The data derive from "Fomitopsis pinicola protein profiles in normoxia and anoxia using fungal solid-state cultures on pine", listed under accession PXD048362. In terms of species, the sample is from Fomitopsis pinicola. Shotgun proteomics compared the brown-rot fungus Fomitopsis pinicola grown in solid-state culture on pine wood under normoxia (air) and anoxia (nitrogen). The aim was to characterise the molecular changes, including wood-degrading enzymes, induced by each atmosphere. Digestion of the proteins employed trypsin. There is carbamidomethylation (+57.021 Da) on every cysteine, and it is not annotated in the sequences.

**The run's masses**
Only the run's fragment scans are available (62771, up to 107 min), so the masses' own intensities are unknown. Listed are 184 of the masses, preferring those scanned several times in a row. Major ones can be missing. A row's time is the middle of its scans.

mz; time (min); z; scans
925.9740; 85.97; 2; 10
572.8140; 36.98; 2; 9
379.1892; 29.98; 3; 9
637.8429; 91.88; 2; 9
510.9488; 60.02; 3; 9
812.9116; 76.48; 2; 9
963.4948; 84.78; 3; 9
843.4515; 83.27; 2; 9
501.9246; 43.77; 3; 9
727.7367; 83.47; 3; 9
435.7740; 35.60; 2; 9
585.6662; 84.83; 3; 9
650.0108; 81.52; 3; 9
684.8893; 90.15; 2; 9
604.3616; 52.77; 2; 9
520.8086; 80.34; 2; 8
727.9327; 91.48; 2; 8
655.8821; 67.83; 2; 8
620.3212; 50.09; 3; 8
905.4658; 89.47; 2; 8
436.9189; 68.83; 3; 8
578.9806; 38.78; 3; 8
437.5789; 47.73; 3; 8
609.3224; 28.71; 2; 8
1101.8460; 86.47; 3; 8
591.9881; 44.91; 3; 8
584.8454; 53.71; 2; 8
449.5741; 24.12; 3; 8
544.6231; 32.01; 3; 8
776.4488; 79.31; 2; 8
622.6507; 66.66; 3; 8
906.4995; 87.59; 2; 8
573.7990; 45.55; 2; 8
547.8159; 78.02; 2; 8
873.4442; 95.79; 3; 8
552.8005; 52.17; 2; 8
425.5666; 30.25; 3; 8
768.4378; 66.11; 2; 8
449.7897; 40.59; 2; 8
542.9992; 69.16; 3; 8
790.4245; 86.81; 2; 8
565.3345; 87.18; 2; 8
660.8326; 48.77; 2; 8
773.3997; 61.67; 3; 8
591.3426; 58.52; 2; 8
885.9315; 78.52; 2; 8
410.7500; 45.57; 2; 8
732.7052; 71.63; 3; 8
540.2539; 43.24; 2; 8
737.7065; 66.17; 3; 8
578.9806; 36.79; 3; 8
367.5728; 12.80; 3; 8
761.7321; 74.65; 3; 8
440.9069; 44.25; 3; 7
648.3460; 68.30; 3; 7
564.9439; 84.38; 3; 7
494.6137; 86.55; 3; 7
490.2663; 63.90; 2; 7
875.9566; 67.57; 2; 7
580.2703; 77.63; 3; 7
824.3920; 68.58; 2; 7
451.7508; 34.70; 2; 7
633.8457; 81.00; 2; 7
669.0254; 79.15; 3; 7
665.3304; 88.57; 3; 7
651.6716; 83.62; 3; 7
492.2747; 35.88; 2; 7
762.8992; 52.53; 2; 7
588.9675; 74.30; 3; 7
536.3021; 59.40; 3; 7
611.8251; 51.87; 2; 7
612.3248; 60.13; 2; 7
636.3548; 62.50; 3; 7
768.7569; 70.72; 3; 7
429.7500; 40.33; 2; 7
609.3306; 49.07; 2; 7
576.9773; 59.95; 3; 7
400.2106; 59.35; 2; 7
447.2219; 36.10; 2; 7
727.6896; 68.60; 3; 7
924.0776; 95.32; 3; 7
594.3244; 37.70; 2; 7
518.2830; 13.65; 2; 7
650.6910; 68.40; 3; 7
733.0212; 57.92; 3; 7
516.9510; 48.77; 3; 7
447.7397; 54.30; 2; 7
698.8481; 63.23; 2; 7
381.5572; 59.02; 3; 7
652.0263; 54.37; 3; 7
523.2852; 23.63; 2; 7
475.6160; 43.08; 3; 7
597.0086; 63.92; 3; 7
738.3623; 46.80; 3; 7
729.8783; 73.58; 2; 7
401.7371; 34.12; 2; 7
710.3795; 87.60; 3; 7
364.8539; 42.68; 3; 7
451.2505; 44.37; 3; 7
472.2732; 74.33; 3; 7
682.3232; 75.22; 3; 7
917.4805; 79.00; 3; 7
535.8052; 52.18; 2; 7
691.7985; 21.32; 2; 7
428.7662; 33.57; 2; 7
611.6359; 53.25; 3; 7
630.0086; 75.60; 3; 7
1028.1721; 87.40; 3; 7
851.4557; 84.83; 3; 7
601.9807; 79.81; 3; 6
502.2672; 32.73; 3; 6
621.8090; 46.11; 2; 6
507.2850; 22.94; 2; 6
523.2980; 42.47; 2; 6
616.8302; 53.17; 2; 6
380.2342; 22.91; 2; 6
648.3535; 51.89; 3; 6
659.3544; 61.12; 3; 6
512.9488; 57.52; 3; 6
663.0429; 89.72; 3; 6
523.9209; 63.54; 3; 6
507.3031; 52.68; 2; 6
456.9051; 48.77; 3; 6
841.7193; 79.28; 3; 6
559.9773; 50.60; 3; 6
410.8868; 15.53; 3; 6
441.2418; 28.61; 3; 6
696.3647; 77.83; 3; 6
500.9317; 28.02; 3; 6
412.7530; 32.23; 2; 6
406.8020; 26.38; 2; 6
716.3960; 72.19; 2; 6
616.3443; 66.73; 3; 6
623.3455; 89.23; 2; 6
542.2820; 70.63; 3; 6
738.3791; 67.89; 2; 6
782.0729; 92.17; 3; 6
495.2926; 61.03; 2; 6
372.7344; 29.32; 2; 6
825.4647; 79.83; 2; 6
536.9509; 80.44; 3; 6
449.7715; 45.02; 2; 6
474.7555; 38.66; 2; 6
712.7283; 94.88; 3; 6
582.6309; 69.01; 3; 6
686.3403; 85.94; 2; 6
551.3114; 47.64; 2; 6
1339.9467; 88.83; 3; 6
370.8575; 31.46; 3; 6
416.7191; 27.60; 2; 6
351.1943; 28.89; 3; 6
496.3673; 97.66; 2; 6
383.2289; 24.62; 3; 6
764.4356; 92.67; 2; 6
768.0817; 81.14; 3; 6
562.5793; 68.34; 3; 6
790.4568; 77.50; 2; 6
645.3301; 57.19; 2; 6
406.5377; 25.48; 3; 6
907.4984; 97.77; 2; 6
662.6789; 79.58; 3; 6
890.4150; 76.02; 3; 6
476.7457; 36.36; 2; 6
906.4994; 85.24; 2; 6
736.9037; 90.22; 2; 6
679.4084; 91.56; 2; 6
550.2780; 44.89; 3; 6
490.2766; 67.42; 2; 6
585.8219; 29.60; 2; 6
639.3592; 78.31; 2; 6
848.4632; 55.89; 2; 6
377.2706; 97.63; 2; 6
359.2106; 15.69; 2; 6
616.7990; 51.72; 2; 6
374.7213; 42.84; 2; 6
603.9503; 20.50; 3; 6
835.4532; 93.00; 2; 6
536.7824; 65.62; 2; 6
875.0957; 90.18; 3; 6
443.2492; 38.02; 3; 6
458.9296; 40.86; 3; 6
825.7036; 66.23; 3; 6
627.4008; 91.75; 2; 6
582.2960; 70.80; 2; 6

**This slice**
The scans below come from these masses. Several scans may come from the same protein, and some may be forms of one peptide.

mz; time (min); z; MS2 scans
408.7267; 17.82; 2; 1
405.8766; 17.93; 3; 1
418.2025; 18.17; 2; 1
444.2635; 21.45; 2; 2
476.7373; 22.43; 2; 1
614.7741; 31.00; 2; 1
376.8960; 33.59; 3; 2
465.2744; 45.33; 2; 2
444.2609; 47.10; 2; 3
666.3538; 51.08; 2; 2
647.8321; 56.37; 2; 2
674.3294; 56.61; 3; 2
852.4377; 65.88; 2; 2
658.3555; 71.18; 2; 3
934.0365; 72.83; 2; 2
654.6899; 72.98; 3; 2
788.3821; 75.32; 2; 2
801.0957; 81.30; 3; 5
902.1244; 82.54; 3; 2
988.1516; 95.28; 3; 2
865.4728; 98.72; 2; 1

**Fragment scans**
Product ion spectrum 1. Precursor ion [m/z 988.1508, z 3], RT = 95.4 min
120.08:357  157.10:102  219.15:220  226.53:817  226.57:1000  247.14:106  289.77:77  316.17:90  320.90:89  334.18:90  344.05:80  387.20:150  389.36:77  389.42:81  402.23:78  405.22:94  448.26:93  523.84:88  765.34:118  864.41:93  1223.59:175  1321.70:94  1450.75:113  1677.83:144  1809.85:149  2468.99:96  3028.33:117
Matched peaks: 448.26 y4; 1677.83 y15; 247.14 b2 +FV; 334.18 b3 +S; 405.22 b4 +A; 316.17 b3-H2O; 387.20 b4-H2O; 219.15 a2; 120.08 imm(F)
ID: FVSAISYESAVMEVETEEALKNSPGFK
Chance of being right: 0.60
Close rivals: anything else [0.40]
From: ATP synthase subunit gamma, mitochondrial (FOMPIDRAFT_1022554, S8FYH9, Fomitopsis schrenkii), if the peptide is right

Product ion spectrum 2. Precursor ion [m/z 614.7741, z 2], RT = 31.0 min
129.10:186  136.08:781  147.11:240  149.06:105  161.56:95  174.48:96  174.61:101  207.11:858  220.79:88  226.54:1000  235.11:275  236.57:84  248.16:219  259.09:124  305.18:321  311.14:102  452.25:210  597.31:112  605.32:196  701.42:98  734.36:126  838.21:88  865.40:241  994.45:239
Matched peaks: 147.11 y1 +K; 248.16 y2 +T; 605.32 y5 +EEV; 734.36 y6 +E; 865.40 y7 +M; 994.45 y8 +E; 235.11 b2 +AY; 129.10 y1-H2O; 207.11 a2; 259.09 int(EE); 136.08 imm(Y)
ID: AYEMEEEVTK
Chance of being right: 0.99
From: ATP synthase subunit gamma, mitochondrial (FOMPIDRAFT_1022554, S8FYH9, Fomitopsis schrenkii)

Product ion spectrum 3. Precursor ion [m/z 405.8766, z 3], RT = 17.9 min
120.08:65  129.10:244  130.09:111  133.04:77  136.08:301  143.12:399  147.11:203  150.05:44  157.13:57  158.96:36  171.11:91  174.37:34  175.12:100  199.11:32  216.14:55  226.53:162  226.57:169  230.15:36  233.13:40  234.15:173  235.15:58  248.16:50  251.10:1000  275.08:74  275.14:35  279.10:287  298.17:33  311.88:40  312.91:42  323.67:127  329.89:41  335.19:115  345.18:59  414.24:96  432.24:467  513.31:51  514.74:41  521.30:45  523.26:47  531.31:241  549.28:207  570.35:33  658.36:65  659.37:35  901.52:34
Matched peaks: 147.11 y1 +K; 248.16 y2 +T; 521.30 y5 +SSV; 658.36 y6 +H; 523.26 y10^2+; 171.11 b2 +GL; 129.10 y1-H2O; 130.09 y1-NH3; 230.15 y2-H2O; 514.74 y10-NH3^2+; 143.12 a2; 133.04 imm(C(cam))
ID: GLCGGIHSSVTK
Chance of being right: 0.85
Close rivals: anything else [0.15]
From: ATP synthase subunit gamma, mitochondrial (FOMPIDRAFT_1022554, S8FYH9, Fomitopsis schrenkii)

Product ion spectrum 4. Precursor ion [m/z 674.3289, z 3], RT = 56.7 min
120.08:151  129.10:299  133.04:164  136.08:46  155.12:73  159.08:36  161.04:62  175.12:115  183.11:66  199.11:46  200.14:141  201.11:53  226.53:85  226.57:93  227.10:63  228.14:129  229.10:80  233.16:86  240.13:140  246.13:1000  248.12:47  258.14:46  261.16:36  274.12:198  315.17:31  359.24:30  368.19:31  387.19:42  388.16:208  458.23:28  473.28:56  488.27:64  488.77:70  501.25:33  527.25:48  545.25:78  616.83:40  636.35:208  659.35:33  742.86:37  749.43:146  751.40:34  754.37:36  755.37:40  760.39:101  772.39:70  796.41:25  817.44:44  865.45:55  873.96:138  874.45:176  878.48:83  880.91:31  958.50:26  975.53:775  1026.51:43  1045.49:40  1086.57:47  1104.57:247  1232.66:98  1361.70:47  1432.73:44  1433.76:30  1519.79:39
Matched peaks: 175.12 y1 +R; 659.35 y5; 796.41 y6 +H; 1026.51 y8 +TE; 742.86 y13^2+; 880.91 y15^2+ +FE; 261.16 b2 +FL; 233.16 a2; 120.08 imm(F)
ID: FLFESSGNITEHNLQER
Chance of being right: 0.90
From: Nicotinate-nucleotide pyrophosphorylase [carboxylating] (FOMPIDRAFT_1040358, S8FQQ5, Fomitopsis schrenkii)
Likely also present: CINLSAEKEPEIYNAIR, charge 3, m/z 674.01; its peaks: 274.12 b2; 359.24 y3; 388.16 b3; 473.28 y4; 501.25 b4; 636.35 y5; 749.43 y6; 878.48 y7; 975.53 y8; 1104.57 y9; 1361.70 y11; 1519.79 y13

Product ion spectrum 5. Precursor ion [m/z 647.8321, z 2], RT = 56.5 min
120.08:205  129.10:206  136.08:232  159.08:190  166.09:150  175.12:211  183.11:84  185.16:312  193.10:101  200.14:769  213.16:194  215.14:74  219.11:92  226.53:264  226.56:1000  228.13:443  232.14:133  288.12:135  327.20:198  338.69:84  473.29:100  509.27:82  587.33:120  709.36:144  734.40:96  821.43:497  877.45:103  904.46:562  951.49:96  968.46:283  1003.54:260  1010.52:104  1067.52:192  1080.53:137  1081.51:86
Matched peaks: 175.12 y1 +R; 232.14 y2 +G; 473.29 y4 +QI; 587.33 y5 +N; 734.40 y6 +F; 821.43 y7 +S; 968.46 y8 +M[+15.9949]; 1067.52 y9 +V; 228.13 b2 +NL; 327.20 b3 +V; 904.46 y8-CH4SO; 1003.54 y9-CH4SO; 200.14 a2; 120.08 imm(F)
ID: NLVM[+15.9949]SFNQIGR
Chance of being right: 0.99
From: ATP synthase subunit gamma, mitochondrial (FOMPIDRAFT_1022554, S8FYH9, Fomitopsis schrenkii)
Likely also present: VIEEIAEGTFGK, charge 2, m/z 646.84; its peaks: 213.16 b2; 509.27 y5; 709.36 y7; 951.49 y9; 1080.53 y10

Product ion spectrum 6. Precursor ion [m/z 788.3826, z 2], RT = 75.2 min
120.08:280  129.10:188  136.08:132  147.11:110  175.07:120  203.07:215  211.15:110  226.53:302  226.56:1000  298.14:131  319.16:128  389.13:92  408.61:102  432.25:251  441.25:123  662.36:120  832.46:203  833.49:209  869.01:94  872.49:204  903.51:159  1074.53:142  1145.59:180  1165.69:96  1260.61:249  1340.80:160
Matched peaks: 147.11 y1 +K; 319.16 y3 +GD; 432.25 y4 +I; 662.36 y6 +MV; 872.49 y8 +PI; 1074.53 y10 +DS; 1145.59 y11 +A; 1260.61 y12 +D; 203.07 b2 +DS; 129.10 y1-H2O; 298.14 b3-H2O; 175.07 a2; 389.13 int(DADS); 441.25 int(PIMV)
ID: DSIDADSPIMVIGDK
Chance of being right: 0.99
From: ATP synthase subunit gamma, mitochondrial (FOMPIDRAFT_1022554, S8FYH9, Fomitopsis schrenkii)

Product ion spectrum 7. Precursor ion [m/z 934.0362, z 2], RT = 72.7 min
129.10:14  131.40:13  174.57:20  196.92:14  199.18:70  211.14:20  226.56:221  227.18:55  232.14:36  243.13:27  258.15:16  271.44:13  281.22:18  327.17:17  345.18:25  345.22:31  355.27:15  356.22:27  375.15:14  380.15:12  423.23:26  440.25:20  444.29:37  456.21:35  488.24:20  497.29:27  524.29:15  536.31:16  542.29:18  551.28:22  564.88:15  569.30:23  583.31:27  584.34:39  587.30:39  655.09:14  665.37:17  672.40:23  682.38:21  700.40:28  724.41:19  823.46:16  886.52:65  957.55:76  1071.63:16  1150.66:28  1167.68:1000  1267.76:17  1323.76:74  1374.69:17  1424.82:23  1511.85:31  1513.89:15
Matched peaks: 232.14 y2 +GR; 345.22 y3 +L; 444.29 y4 +V; 886.52 y9; 957.55 y10 +A; 1167.68 y12 +PI; 584.34 y12^2+; 1323.76 y14 +GV; 1424.82 y15 +T; 1511.85 y16 +S; 227.18 b2 +LL; 356.22 b3 +E; 1150.66 y12-NH3; 583.31 b6-H2O; 682.38 b7-H2O; 199.18 a2; 211.14 int(PI); 243.13 int(LE); 258.15 int(TGV); 345.18 int(STGV); 375.15 int(ESTG)
ID: LLESTGVPIAGSQAVVLGR
Chance of being right: 0.99
From: C-1-tetrahydrofolate synthase, cytoplasmic (FOMPIDRAFT_1126251, S8DZW3, Fomitopsis schrenkii)

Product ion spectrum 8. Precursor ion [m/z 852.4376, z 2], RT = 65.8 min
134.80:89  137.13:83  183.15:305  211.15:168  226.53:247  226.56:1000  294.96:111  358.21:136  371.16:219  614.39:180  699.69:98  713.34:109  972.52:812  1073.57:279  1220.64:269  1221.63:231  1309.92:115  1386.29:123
Matched peaks: 614.39 y6; 972.52 y9 +PCT; 1073.57 y10 +T; 1220.64 y11 +F; 371.16 b4; 358.21 int(PIF)
ID: ASDPIFTPCTPTGVIK
Chance of being right: 0.90
From: C-1-tetrahydrofolate synthase, cytoplasmic (FOMPIDRAFT_1126251, S8DZW3, Fomitopsis schrenkii)

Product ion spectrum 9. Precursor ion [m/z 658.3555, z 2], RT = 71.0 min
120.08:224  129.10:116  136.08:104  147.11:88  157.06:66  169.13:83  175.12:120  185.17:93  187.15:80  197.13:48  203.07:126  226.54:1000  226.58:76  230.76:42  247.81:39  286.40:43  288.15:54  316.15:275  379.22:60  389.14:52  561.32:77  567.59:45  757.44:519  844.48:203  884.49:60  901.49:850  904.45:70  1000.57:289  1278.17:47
Matched peaks: 175.12 y1 +R; 561.32 y5; 757.44 y7 +PV; 379.22 y7^2+; 844.48 y8 +S; 901.49 y9 +G; 1000.57 y10 +V; 203.07 b2 +SD; 316.15 b3 +I; 288.15 a3; 169.13 int(PV-CO); 197.13 int(PV)
ID: SDIVGSPVAAMLR
Chance of being right: 0.99
From: C-1-tetrahydrofolate synthase, cytoplasmic (FOMPIDRAFT_1126251, S8DZW3, Fomitopsis schrenkii)

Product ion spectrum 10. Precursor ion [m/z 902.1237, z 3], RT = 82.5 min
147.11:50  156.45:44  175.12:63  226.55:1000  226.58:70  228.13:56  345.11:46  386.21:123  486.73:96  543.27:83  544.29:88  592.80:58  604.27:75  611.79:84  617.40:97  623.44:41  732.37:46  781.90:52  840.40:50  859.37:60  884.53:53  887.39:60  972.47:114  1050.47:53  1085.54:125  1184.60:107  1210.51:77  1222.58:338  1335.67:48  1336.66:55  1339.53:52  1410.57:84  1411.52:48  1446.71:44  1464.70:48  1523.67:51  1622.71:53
Matched peaks: 175.12 y1 +R; 604.27 y6; 840.40 y8 +HV; 1222.58 y12; 611.79 y12^2+; 1335.67 y13 +L; 732.37 y14^2+ +Q; 781.90 y15^2+ +V; 228.13 b2 +LN; 859.37 b8; 1446.71 y14-NH3; 1336.66 y13 iso1
ID: LNDDQSVSGILVQLPLGDHVGADGER
Chance of being right: 0.90
From: C-1-tetrahydrofolate synthase, cytoplasmic (FOMPIDRAFT_1126251, S8DZW3, Fomitopsis schrenkii)
Likely also present: DPFRGGDNILVLAECYNNDGTPNR, charge 3, m/z 903.09; its peaks: 386.21 y3; 544.29 y5; 887.39 y8; 1085.54 b10; 1339.53 y11; 1410.57 y12; 1622.71 y14

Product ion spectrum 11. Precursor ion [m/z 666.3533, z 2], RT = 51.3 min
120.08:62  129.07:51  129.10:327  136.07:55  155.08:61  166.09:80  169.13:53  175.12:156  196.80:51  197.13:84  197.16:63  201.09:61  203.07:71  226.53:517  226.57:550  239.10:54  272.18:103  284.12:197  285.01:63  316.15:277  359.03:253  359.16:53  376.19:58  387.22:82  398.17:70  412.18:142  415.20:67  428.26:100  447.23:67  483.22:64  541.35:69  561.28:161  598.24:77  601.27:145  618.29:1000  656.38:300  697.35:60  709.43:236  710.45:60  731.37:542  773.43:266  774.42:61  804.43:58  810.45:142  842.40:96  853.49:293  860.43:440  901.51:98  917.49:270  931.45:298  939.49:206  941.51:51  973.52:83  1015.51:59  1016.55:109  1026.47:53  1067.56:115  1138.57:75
Relative to scan 9, this peptide measures about 16.00 Da heavier. Recurring here: scan 9's b2, b3 and y1. Moved by the same mass, divided by the ion's charge: that scan's y7 to 773.43, y7^2+ to 387.22, y9 to 917.49, y10 to 1016.55.
Matched peaks: 175.12 y1 +R; 773.43 y7; 387.22 y7^2+; 917.49 y9 +GS; 1016.55 y10 +V; 203.07 b2 +SD; 316.15 b3 +I; 709.43 y7-CH4SO; 853.49 y9-CH4SO
ID: SDIVGSPVAAM[+15.9949]LR
Chance of being right: 0.90
From: C-1-tetrahydrofolate synthase, cytoplasmic (FOMPIDRAFT_1126251, S8DZW3, Fomitopsis schrenkii)
Likely also present: KIWLDPGEQAEIGNANSR, charge 3, m/z 666.67; its peaks: 376.19 y3; 428.26 b3; 447.23 y4; 561.28 y5; 618.29 y6; 656.38 b5; 810.45 b7; 939.49 b8; 1067.56 b9

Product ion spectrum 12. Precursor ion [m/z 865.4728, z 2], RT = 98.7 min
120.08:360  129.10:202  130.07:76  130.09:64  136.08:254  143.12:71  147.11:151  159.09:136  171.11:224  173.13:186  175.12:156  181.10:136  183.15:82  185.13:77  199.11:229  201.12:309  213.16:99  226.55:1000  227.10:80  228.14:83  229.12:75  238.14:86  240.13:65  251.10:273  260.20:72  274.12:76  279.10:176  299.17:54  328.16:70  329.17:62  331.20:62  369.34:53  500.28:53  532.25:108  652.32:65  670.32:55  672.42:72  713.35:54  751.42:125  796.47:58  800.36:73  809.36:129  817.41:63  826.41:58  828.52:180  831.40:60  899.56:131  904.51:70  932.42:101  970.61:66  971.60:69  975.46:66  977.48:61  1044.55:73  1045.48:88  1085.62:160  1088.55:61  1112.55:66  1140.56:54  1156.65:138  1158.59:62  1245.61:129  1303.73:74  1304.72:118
Matched peaks: 147.11 y1 +K; 260.20 y2 +I; 672.42 y6; 828.52 y8 +GV; 899.56 y9 +A; 970.61 y10 +A; 1085.62 y11 +D; 1156.65 y12 +A; 1303.73 y13 +F; 751.42 y15^2+ +PT; 229.12 b2 +DI; 831.40 b8; 129.10 y1-H2O; 130.09 y1-NH3; 201.12 a2; 228.14 int(AGV); 299.17 int(AAGV); 532.25 int(PTFAD); 120.08 imm(F); 971.60 y10 iso1
ID: DIPTFADAAGVADLIIK
Chance of being right: 0.99
From: ATP synthase subunit gamma, mitochondrial (FOMPIDRAFT_1022554, S8FYH9, Fomitopsis schrenkii)

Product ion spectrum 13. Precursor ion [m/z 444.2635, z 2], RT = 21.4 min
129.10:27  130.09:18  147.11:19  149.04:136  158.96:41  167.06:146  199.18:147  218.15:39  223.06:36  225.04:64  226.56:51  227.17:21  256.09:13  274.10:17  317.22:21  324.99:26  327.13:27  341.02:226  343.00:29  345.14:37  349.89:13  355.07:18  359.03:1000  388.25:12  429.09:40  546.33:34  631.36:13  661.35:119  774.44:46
Matched peaks: 147.11 y1 +K; 218.15 y2 +A; 317.22 y3 +V; 388.25 y4 +A; 546.33 y6 +GT; 661.35 y7 +D; 774.44 y8 +I; 227.17 b2 +II; 129.10 y1-H2O; 130.09 y1-NH3; 199.18 a2
ID: IIDGTAVAK
Chance of being right: 0.99
From: C-1-tetrahydrofolate synthase, cytoplasmic (FOMPIDRAFT_1126251, S8DZW3, Fomitopsis schrenkii)

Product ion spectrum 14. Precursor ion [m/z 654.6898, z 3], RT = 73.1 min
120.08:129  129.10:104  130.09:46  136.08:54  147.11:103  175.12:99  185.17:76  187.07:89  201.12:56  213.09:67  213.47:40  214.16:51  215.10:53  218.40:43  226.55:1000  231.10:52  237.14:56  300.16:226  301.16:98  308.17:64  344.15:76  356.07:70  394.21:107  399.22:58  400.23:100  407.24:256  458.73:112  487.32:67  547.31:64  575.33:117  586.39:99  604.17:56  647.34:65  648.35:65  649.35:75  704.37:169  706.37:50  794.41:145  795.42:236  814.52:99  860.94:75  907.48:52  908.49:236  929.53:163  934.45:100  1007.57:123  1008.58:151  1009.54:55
Matched peaks: 147.11 y1 +K; 487.32 y4 +QIV; 586.39 y5 +V; 814.52 y7 +EV; 929.53 y8 +D; 237.14 b2 +HV; 308.17 b3 +A; 407.24 b4 +V; 575.33 b6 +PA; 704.37 b7 +E; 908.49 b17^2+; 129.10 y1-H2O; 130.09 y1-NH3; 394.21 b8-H2O^2+; 458.73 b9-H2O^2+; 344.15 int(EVD)
ID: HVAVPAETEVDEVVQIVK
Chance of being right: 0.99
From: C-1-tetrahydrofolate synthase, cytoplasmic (FOMPIDRAFT_1126251, S8DZW3, Fomitopsis schrenkii)

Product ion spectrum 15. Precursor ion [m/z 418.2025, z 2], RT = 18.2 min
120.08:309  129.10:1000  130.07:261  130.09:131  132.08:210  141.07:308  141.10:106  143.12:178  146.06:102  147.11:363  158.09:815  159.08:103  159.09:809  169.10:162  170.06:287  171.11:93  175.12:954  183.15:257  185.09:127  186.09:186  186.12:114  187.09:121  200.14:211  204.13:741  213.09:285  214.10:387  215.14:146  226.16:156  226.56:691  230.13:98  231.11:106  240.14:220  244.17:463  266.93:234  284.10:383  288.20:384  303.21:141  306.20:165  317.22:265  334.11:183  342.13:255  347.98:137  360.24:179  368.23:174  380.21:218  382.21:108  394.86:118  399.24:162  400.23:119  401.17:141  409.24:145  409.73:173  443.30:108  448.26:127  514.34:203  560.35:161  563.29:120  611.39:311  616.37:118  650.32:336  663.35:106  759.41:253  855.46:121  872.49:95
Matched peaks: 147.11 y1 +K; 204.13 y2 +G; 317.22 y3 +I; 448.26 y4 +M; 563.29 y5 +D; 650.32 y6 +S; 186.09 b2 +NA; 129.10 y1-H2O; 130.09 y1-NH3; 186.12 y2-H2O; 158.09 a2
ID: NASDMIGK
Chance of being right: 0.99
From: ATP synthase subunit gamma, mitochondrial (FOMPIDRAFT_1022554, S8FYH9, Fomitopsis schrenkii)

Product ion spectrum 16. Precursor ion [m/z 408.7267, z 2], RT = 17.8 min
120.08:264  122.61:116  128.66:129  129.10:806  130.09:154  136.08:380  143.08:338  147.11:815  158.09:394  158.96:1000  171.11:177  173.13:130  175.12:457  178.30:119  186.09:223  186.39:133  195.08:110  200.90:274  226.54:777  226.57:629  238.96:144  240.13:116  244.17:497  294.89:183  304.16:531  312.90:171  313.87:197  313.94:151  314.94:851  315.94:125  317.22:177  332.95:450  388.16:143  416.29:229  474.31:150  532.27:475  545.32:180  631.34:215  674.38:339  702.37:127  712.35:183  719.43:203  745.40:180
Matched peaks: 147.11 y1 +K; 317.22 y3 +GI; 416.29 y4 +V; 545.32 y5 +E; 674.38 y6 +E; 745.40 y7 +A; 143.08 b2 +AA; 129.10 y1-H2O; 130.09 y1-NH3
ID: AAEEVGIK
Chance of being right: 0.99
From: C-1-tetrahydrofolate synthase, cytoplasmic (FOMPIDRAFT_1126251, S8DZW3, Fomitopsis schrenkii)

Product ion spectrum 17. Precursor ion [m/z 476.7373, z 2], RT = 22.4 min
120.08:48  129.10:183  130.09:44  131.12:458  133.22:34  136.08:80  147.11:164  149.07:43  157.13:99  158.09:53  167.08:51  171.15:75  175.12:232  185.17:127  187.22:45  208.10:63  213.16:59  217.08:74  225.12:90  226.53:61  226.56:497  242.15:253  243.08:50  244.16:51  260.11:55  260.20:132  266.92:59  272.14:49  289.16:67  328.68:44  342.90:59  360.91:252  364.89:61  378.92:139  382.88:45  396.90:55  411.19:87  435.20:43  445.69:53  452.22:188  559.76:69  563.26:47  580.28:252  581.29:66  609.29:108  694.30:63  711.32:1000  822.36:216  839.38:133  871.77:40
Matched peaks: 175.12 y1 +R; 289.16 y2 +N; 452.22 y3 +Y; 580.28 y4 +Q; 711.32 y5 +M; 839.38 y6 +Q; 242.15 b2 +LQ; 158.09 y1-NH3; 272.14 y2-NH3; 435.20 y3-NH3; 563.26 y4-NH3; 694.30 y5-NH3; 822.36 y6-NH3; 225.12 b2-NH3; 260.11 int(QM); 136.08 imm(Y)
ID: LQMQYNR
Chance of being right: 0.99
From: ATP synthase subunit gamma, mitochondrial (FOMPIDRAFT_1022554, S8FYH9, Fomitopsis schrenkii)

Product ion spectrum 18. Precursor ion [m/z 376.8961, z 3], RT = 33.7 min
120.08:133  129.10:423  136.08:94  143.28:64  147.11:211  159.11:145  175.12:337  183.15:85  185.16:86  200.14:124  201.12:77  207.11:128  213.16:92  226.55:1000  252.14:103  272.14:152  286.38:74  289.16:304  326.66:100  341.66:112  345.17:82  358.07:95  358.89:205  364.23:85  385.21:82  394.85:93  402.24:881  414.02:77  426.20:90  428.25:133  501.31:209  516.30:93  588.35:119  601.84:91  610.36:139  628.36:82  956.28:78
Matched peaks: 175.12 y1 +R; 289.16 y2 +N; 402.24 y3 +L; 501.31 y4 +V; 588.35 y5 +S; 200.14 b2 +AK; 428.25 b4 +VE; 628.36 b6 +LS; 272.14 y2-NH3; 385.21 y3-NH3; 610.36 b6-H2O
ID: AKVELSVLNR
Chance of being right: 0.99
From: C-1-tetrahydrofolate synthase, cytoplasmic (FOMPIDRAFT_1126251, S8DZW3, Fomitopsis schrenkii)

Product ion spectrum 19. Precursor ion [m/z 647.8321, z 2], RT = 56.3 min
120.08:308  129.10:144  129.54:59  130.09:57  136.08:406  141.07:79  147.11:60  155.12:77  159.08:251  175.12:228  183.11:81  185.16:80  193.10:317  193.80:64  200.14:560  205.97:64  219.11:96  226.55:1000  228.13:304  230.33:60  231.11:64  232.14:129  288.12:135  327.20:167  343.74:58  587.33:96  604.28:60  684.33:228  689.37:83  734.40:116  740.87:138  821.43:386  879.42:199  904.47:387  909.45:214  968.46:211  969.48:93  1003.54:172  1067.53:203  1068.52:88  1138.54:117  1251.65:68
Same precursor as scan 5 and at about the same time. Shared peaks include scan 5's b3, y1, y2, y5, y6, y7, y8 and y9.
Matched peaks: 175.12 y1 +R; 232.14 y2 +G; 587.33 y5 +NQI; 734.40 y6 +F; 821.43 y7 +S; 968.46 y8 +M[+15.9949]; 1067.53 y9 +V; 228.13 b2 +NL; 327.20 b3 +V; 904.47 y8-CH4SO; 1003.54 y9-CH4SO; 200.14 a2; 120.08 imm(F)
ID: NLVM[+15.9949]SFNQIGR
Chance of being right: 0.99
From: ATP synthase subunit gamma, mitochondrial (FOMPIDRAFT_1022554, S8FYH9, Fomitopsis schrenkii)

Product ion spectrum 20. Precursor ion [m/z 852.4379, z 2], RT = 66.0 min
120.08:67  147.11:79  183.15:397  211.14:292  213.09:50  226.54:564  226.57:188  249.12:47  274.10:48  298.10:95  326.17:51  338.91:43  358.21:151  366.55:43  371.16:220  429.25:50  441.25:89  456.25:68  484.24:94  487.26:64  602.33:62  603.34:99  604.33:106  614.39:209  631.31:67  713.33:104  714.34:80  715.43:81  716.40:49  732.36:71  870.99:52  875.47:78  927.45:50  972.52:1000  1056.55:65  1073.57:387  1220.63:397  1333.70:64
The same precursor as scan 8 and at about the same time. The peaks in common include scan 8's b4, y6, y9, y10 and y11.
Matched peaks: 147.11 y1 +K; 614.39 y6; 715.43 y7 +T; 875.47 y8 +C; 972.52 y9 +P; 1073.57 y10 +T; 1220.63 y11 +F; 1333.70 y12 +I; 274.10 b3 +ASD; 371.16 b4 +P; 484.24 b5 +I; 631.31 b6 +F; 732.36 b7 +T; 1056.55 y10-NH3; 714.34 b7-H2O; 456.25 a5; 183.15 int(PI-CO); 211.14 int(PI); 213.09 int(DP); 249.12 int(FT); 326.17 int(DPI); 358.21 int(PIF); 120.08 imm(F)
ID: ASDPIFTPCTPTGVIK
Chance of being right: 0.99
From: C-1-tetrahydrofolate synthase, cytoplasmic (FOMPIDRAFT_1126251, S8DZW3, Fomitopsis schrenkii)

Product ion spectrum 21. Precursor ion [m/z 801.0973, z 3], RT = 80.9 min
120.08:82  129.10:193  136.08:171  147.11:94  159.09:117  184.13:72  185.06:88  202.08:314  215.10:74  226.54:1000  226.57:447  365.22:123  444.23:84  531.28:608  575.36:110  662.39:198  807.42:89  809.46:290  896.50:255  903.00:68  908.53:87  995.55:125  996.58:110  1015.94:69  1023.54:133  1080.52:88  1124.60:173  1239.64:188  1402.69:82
Matched peaks: 147.11 y1 +K; 531.28 y5; 807.42 y7 +YI; 444.23 b4; 896.50 b9; 129.10 y1-H2O; 136.08 imm(Y); 159.09 imm(W)
ID: GSWLKPGAVVIDVGTNYIPDATK
Chance of being right: 0.90
From: C-1-tetrahydrofolate synthase, cytoplasmic (FOMPIDRAFT_1126251, S8DZW3, Fomitopsis schrenkii)

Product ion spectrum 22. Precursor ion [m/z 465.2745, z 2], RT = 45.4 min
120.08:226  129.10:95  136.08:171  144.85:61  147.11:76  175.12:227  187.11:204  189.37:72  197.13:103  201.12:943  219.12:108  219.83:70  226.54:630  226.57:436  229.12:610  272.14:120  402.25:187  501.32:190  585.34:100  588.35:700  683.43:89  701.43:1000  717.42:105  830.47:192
Relative to scan 18, the neutral mass is about 199.13 Da lighter. Recurring here: that scan's y1, y3, y4 and y5. Moved by the same mass: scan 18's b4 to 229.12 (b2 here).
Matched peaks: 175.12 y1 +R; 402.25 y3 +LN; 501.32 y4 +V; 588.35 y5 +S; 701.43 y6 +L; 830.47 y7 +E; 229.12 b2 +VE; 272.14 y2-NH3; 683.43 y6-H2O; 201.12 a2; 187.11 int(SV)
ID: VELSVLNR
Chance of being right: 0.99
From: C-1-tetrahydrofolate synthase, cytoplasmic (FOMPIDRAFT_1126251, S8DZW3, Fomitopsis schrenkii)

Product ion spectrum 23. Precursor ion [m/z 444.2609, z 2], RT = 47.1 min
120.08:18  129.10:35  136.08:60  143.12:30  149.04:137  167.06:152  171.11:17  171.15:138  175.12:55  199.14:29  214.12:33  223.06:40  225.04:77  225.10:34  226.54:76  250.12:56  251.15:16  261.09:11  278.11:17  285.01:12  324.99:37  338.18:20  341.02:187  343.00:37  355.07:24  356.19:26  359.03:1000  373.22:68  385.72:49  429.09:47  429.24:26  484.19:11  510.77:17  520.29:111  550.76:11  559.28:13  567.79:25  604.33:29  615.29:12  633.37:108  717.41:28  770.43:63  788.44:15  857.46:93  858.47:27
Matched peaks: 175.12 y1 +R; 604.33 y5; 717.41 y6 +L; 788.44 y7 +A; 171.11 b2 +VA; 143.12 a2
ID: VALNMLAR
Chance of being right: 0.90
From: Nicotinate-nucleotide pyrophosphorylase [carboxylating] (FOMPIDRAFT_1040358, S8FQQ5, Fomitopsis schrenkii)
Likely also present: VVNYSHLFPTR, charge 3, m/z 444.91; its peaks: 199.14 b2; 373.22 y3; 520.29 y4; 633.37 y5; 770.43 y6; 857.46 y7

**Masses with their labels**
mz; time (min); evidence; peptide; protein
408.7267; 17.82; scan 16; AAEEVGIK; C-1-tetrahydrofolate synthase, cytoplasmic (S8DZW3)
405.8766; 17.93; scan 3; GLCGGIHSSVTK; ATP synthase subunit gamma, mitochondrial (S8FYH9)
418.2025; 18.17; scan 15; NASDMIGK; ATP synthase subunit gamma, mitochondrial (S8FYH9)
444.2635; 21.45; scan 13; IIDGTAVAK; C-1-tetrahydrofolate synthase, cytoplasmic (S8DZW3)
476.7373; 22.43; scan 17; LQMQYNR; ATP synthase subunit gamma, mitochondrial (S8FYH9)
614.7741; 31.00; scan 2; AYEMEEEVTK; ATP synthase subunit gamma, mitochondrial (S8FYH9)
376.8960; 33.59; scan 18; AKVELSVLNR; C-1-tetrahydrofolate synthase, cytoplasmic (S8DZW3)
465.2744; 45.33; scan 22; VELSVLNR; C-1-tetrahydrofolate synthase, cytoplasmic (S8DZW3)
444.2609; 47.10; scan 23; VALNMLAR; Nicotinate-nucleotide pyrophosphorylase [carboxylating] (S8FQQ5)
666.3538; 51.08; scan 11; SDIVGSPVAAM[+15.9949]LR; C-1-tetrahydrofolate synthase, cytoplasmic (S8DZW3)
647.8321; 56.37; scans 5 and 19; NLVM[+15.9949]SFNQIGR; ATP synthase subunit gamma, mitochondrial (S8FYH9)
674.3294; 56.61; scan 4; FLFESSGNITEHNLQER; Nicotinate-nucleotide pyrophosphorylase [carboxylating] (S8FQQ5)
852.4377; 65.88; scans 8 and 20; ASDPIFTPCTPTGVIK; C-1-tetrahydrofolate synthase, cytoplasmic (S8DZW3)
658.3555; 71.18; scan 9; SDIVGSPVAAMLR; C-1-tetrahydrofolate synthase, cytoplasmic (S8DZW3)
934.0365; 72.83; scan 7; LLESTGVPIAGSQAVVLGR; C-1-tetrahydrofolate synthase, cytoplasmic (S8DZW3)
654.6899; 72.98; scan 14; HVAVPAETEVDEVVQIVK; C-1-tetrahydrofolate synthase, cytoplasmic (S8DZW3)
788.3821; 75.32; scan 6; DSIDADSPIMVIGDK; ATP synthase subunit gamma, mitochondrial (S8FYH9)
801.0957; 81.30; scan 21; GSWLKPGAVVIDVGTNYIPDATK; C-1-tetrahydrofolate synthase, cytoplasmic (S8DZW3)
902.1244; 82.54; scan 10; LNDDQSVSGILVQLPLGDHVGADGER; C-1-tetrahydrofolate synthase, cytoplasmic (S8DZW3)
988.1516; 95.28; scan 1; FVSAISYESAVMEVETEEALKNSPGFK (uncertain); ATP synthase subunit gamma, mitochondrial (S8FYH9), if the peptide is right
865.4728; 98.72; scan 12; DIPTFADAAGVADLIIK; ATP synthase subunit gamma, mitochondrial (S8FYH9)

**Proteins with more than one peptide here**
- Scans 2, 3, 5, 6, 12, 15, 17 and 19: 7 peptides of ATP synthase subunit gamma, mitochondrial (FOMPIDRAFT_1022554, S8FYH9, Fomitopsis schrenkii). These scans cover residues 100-111, 122-136, 148-175, 217-226 and 262-276 of its 296 residues. Scan 1 may belong here too.
- Scans 4 and 23: 2 peptides of Nicotinate-nucleotide pyrophosphorylase [carboxylating] (FOMPIDRAFT_1040358, S8FQQ5, Fomitopsis schrenkii). These scans cover residues 104-111 and 247-263 of its 299 residues.
- Scans 7, 8, 9, 10, 11, 13, 14, 16, 18, 20, 21 and 22: 10 peptides of C-1-tetrahydrofolate synthase, cytoplasmic (FOMPIDRAFT_1126251, S8DZW3, Fomitopsis schrenkii). These scans cover residues 10-18, 63-70, 73-90, 92-117, 144-191, 229-251 and 356-365 of its 946 residues.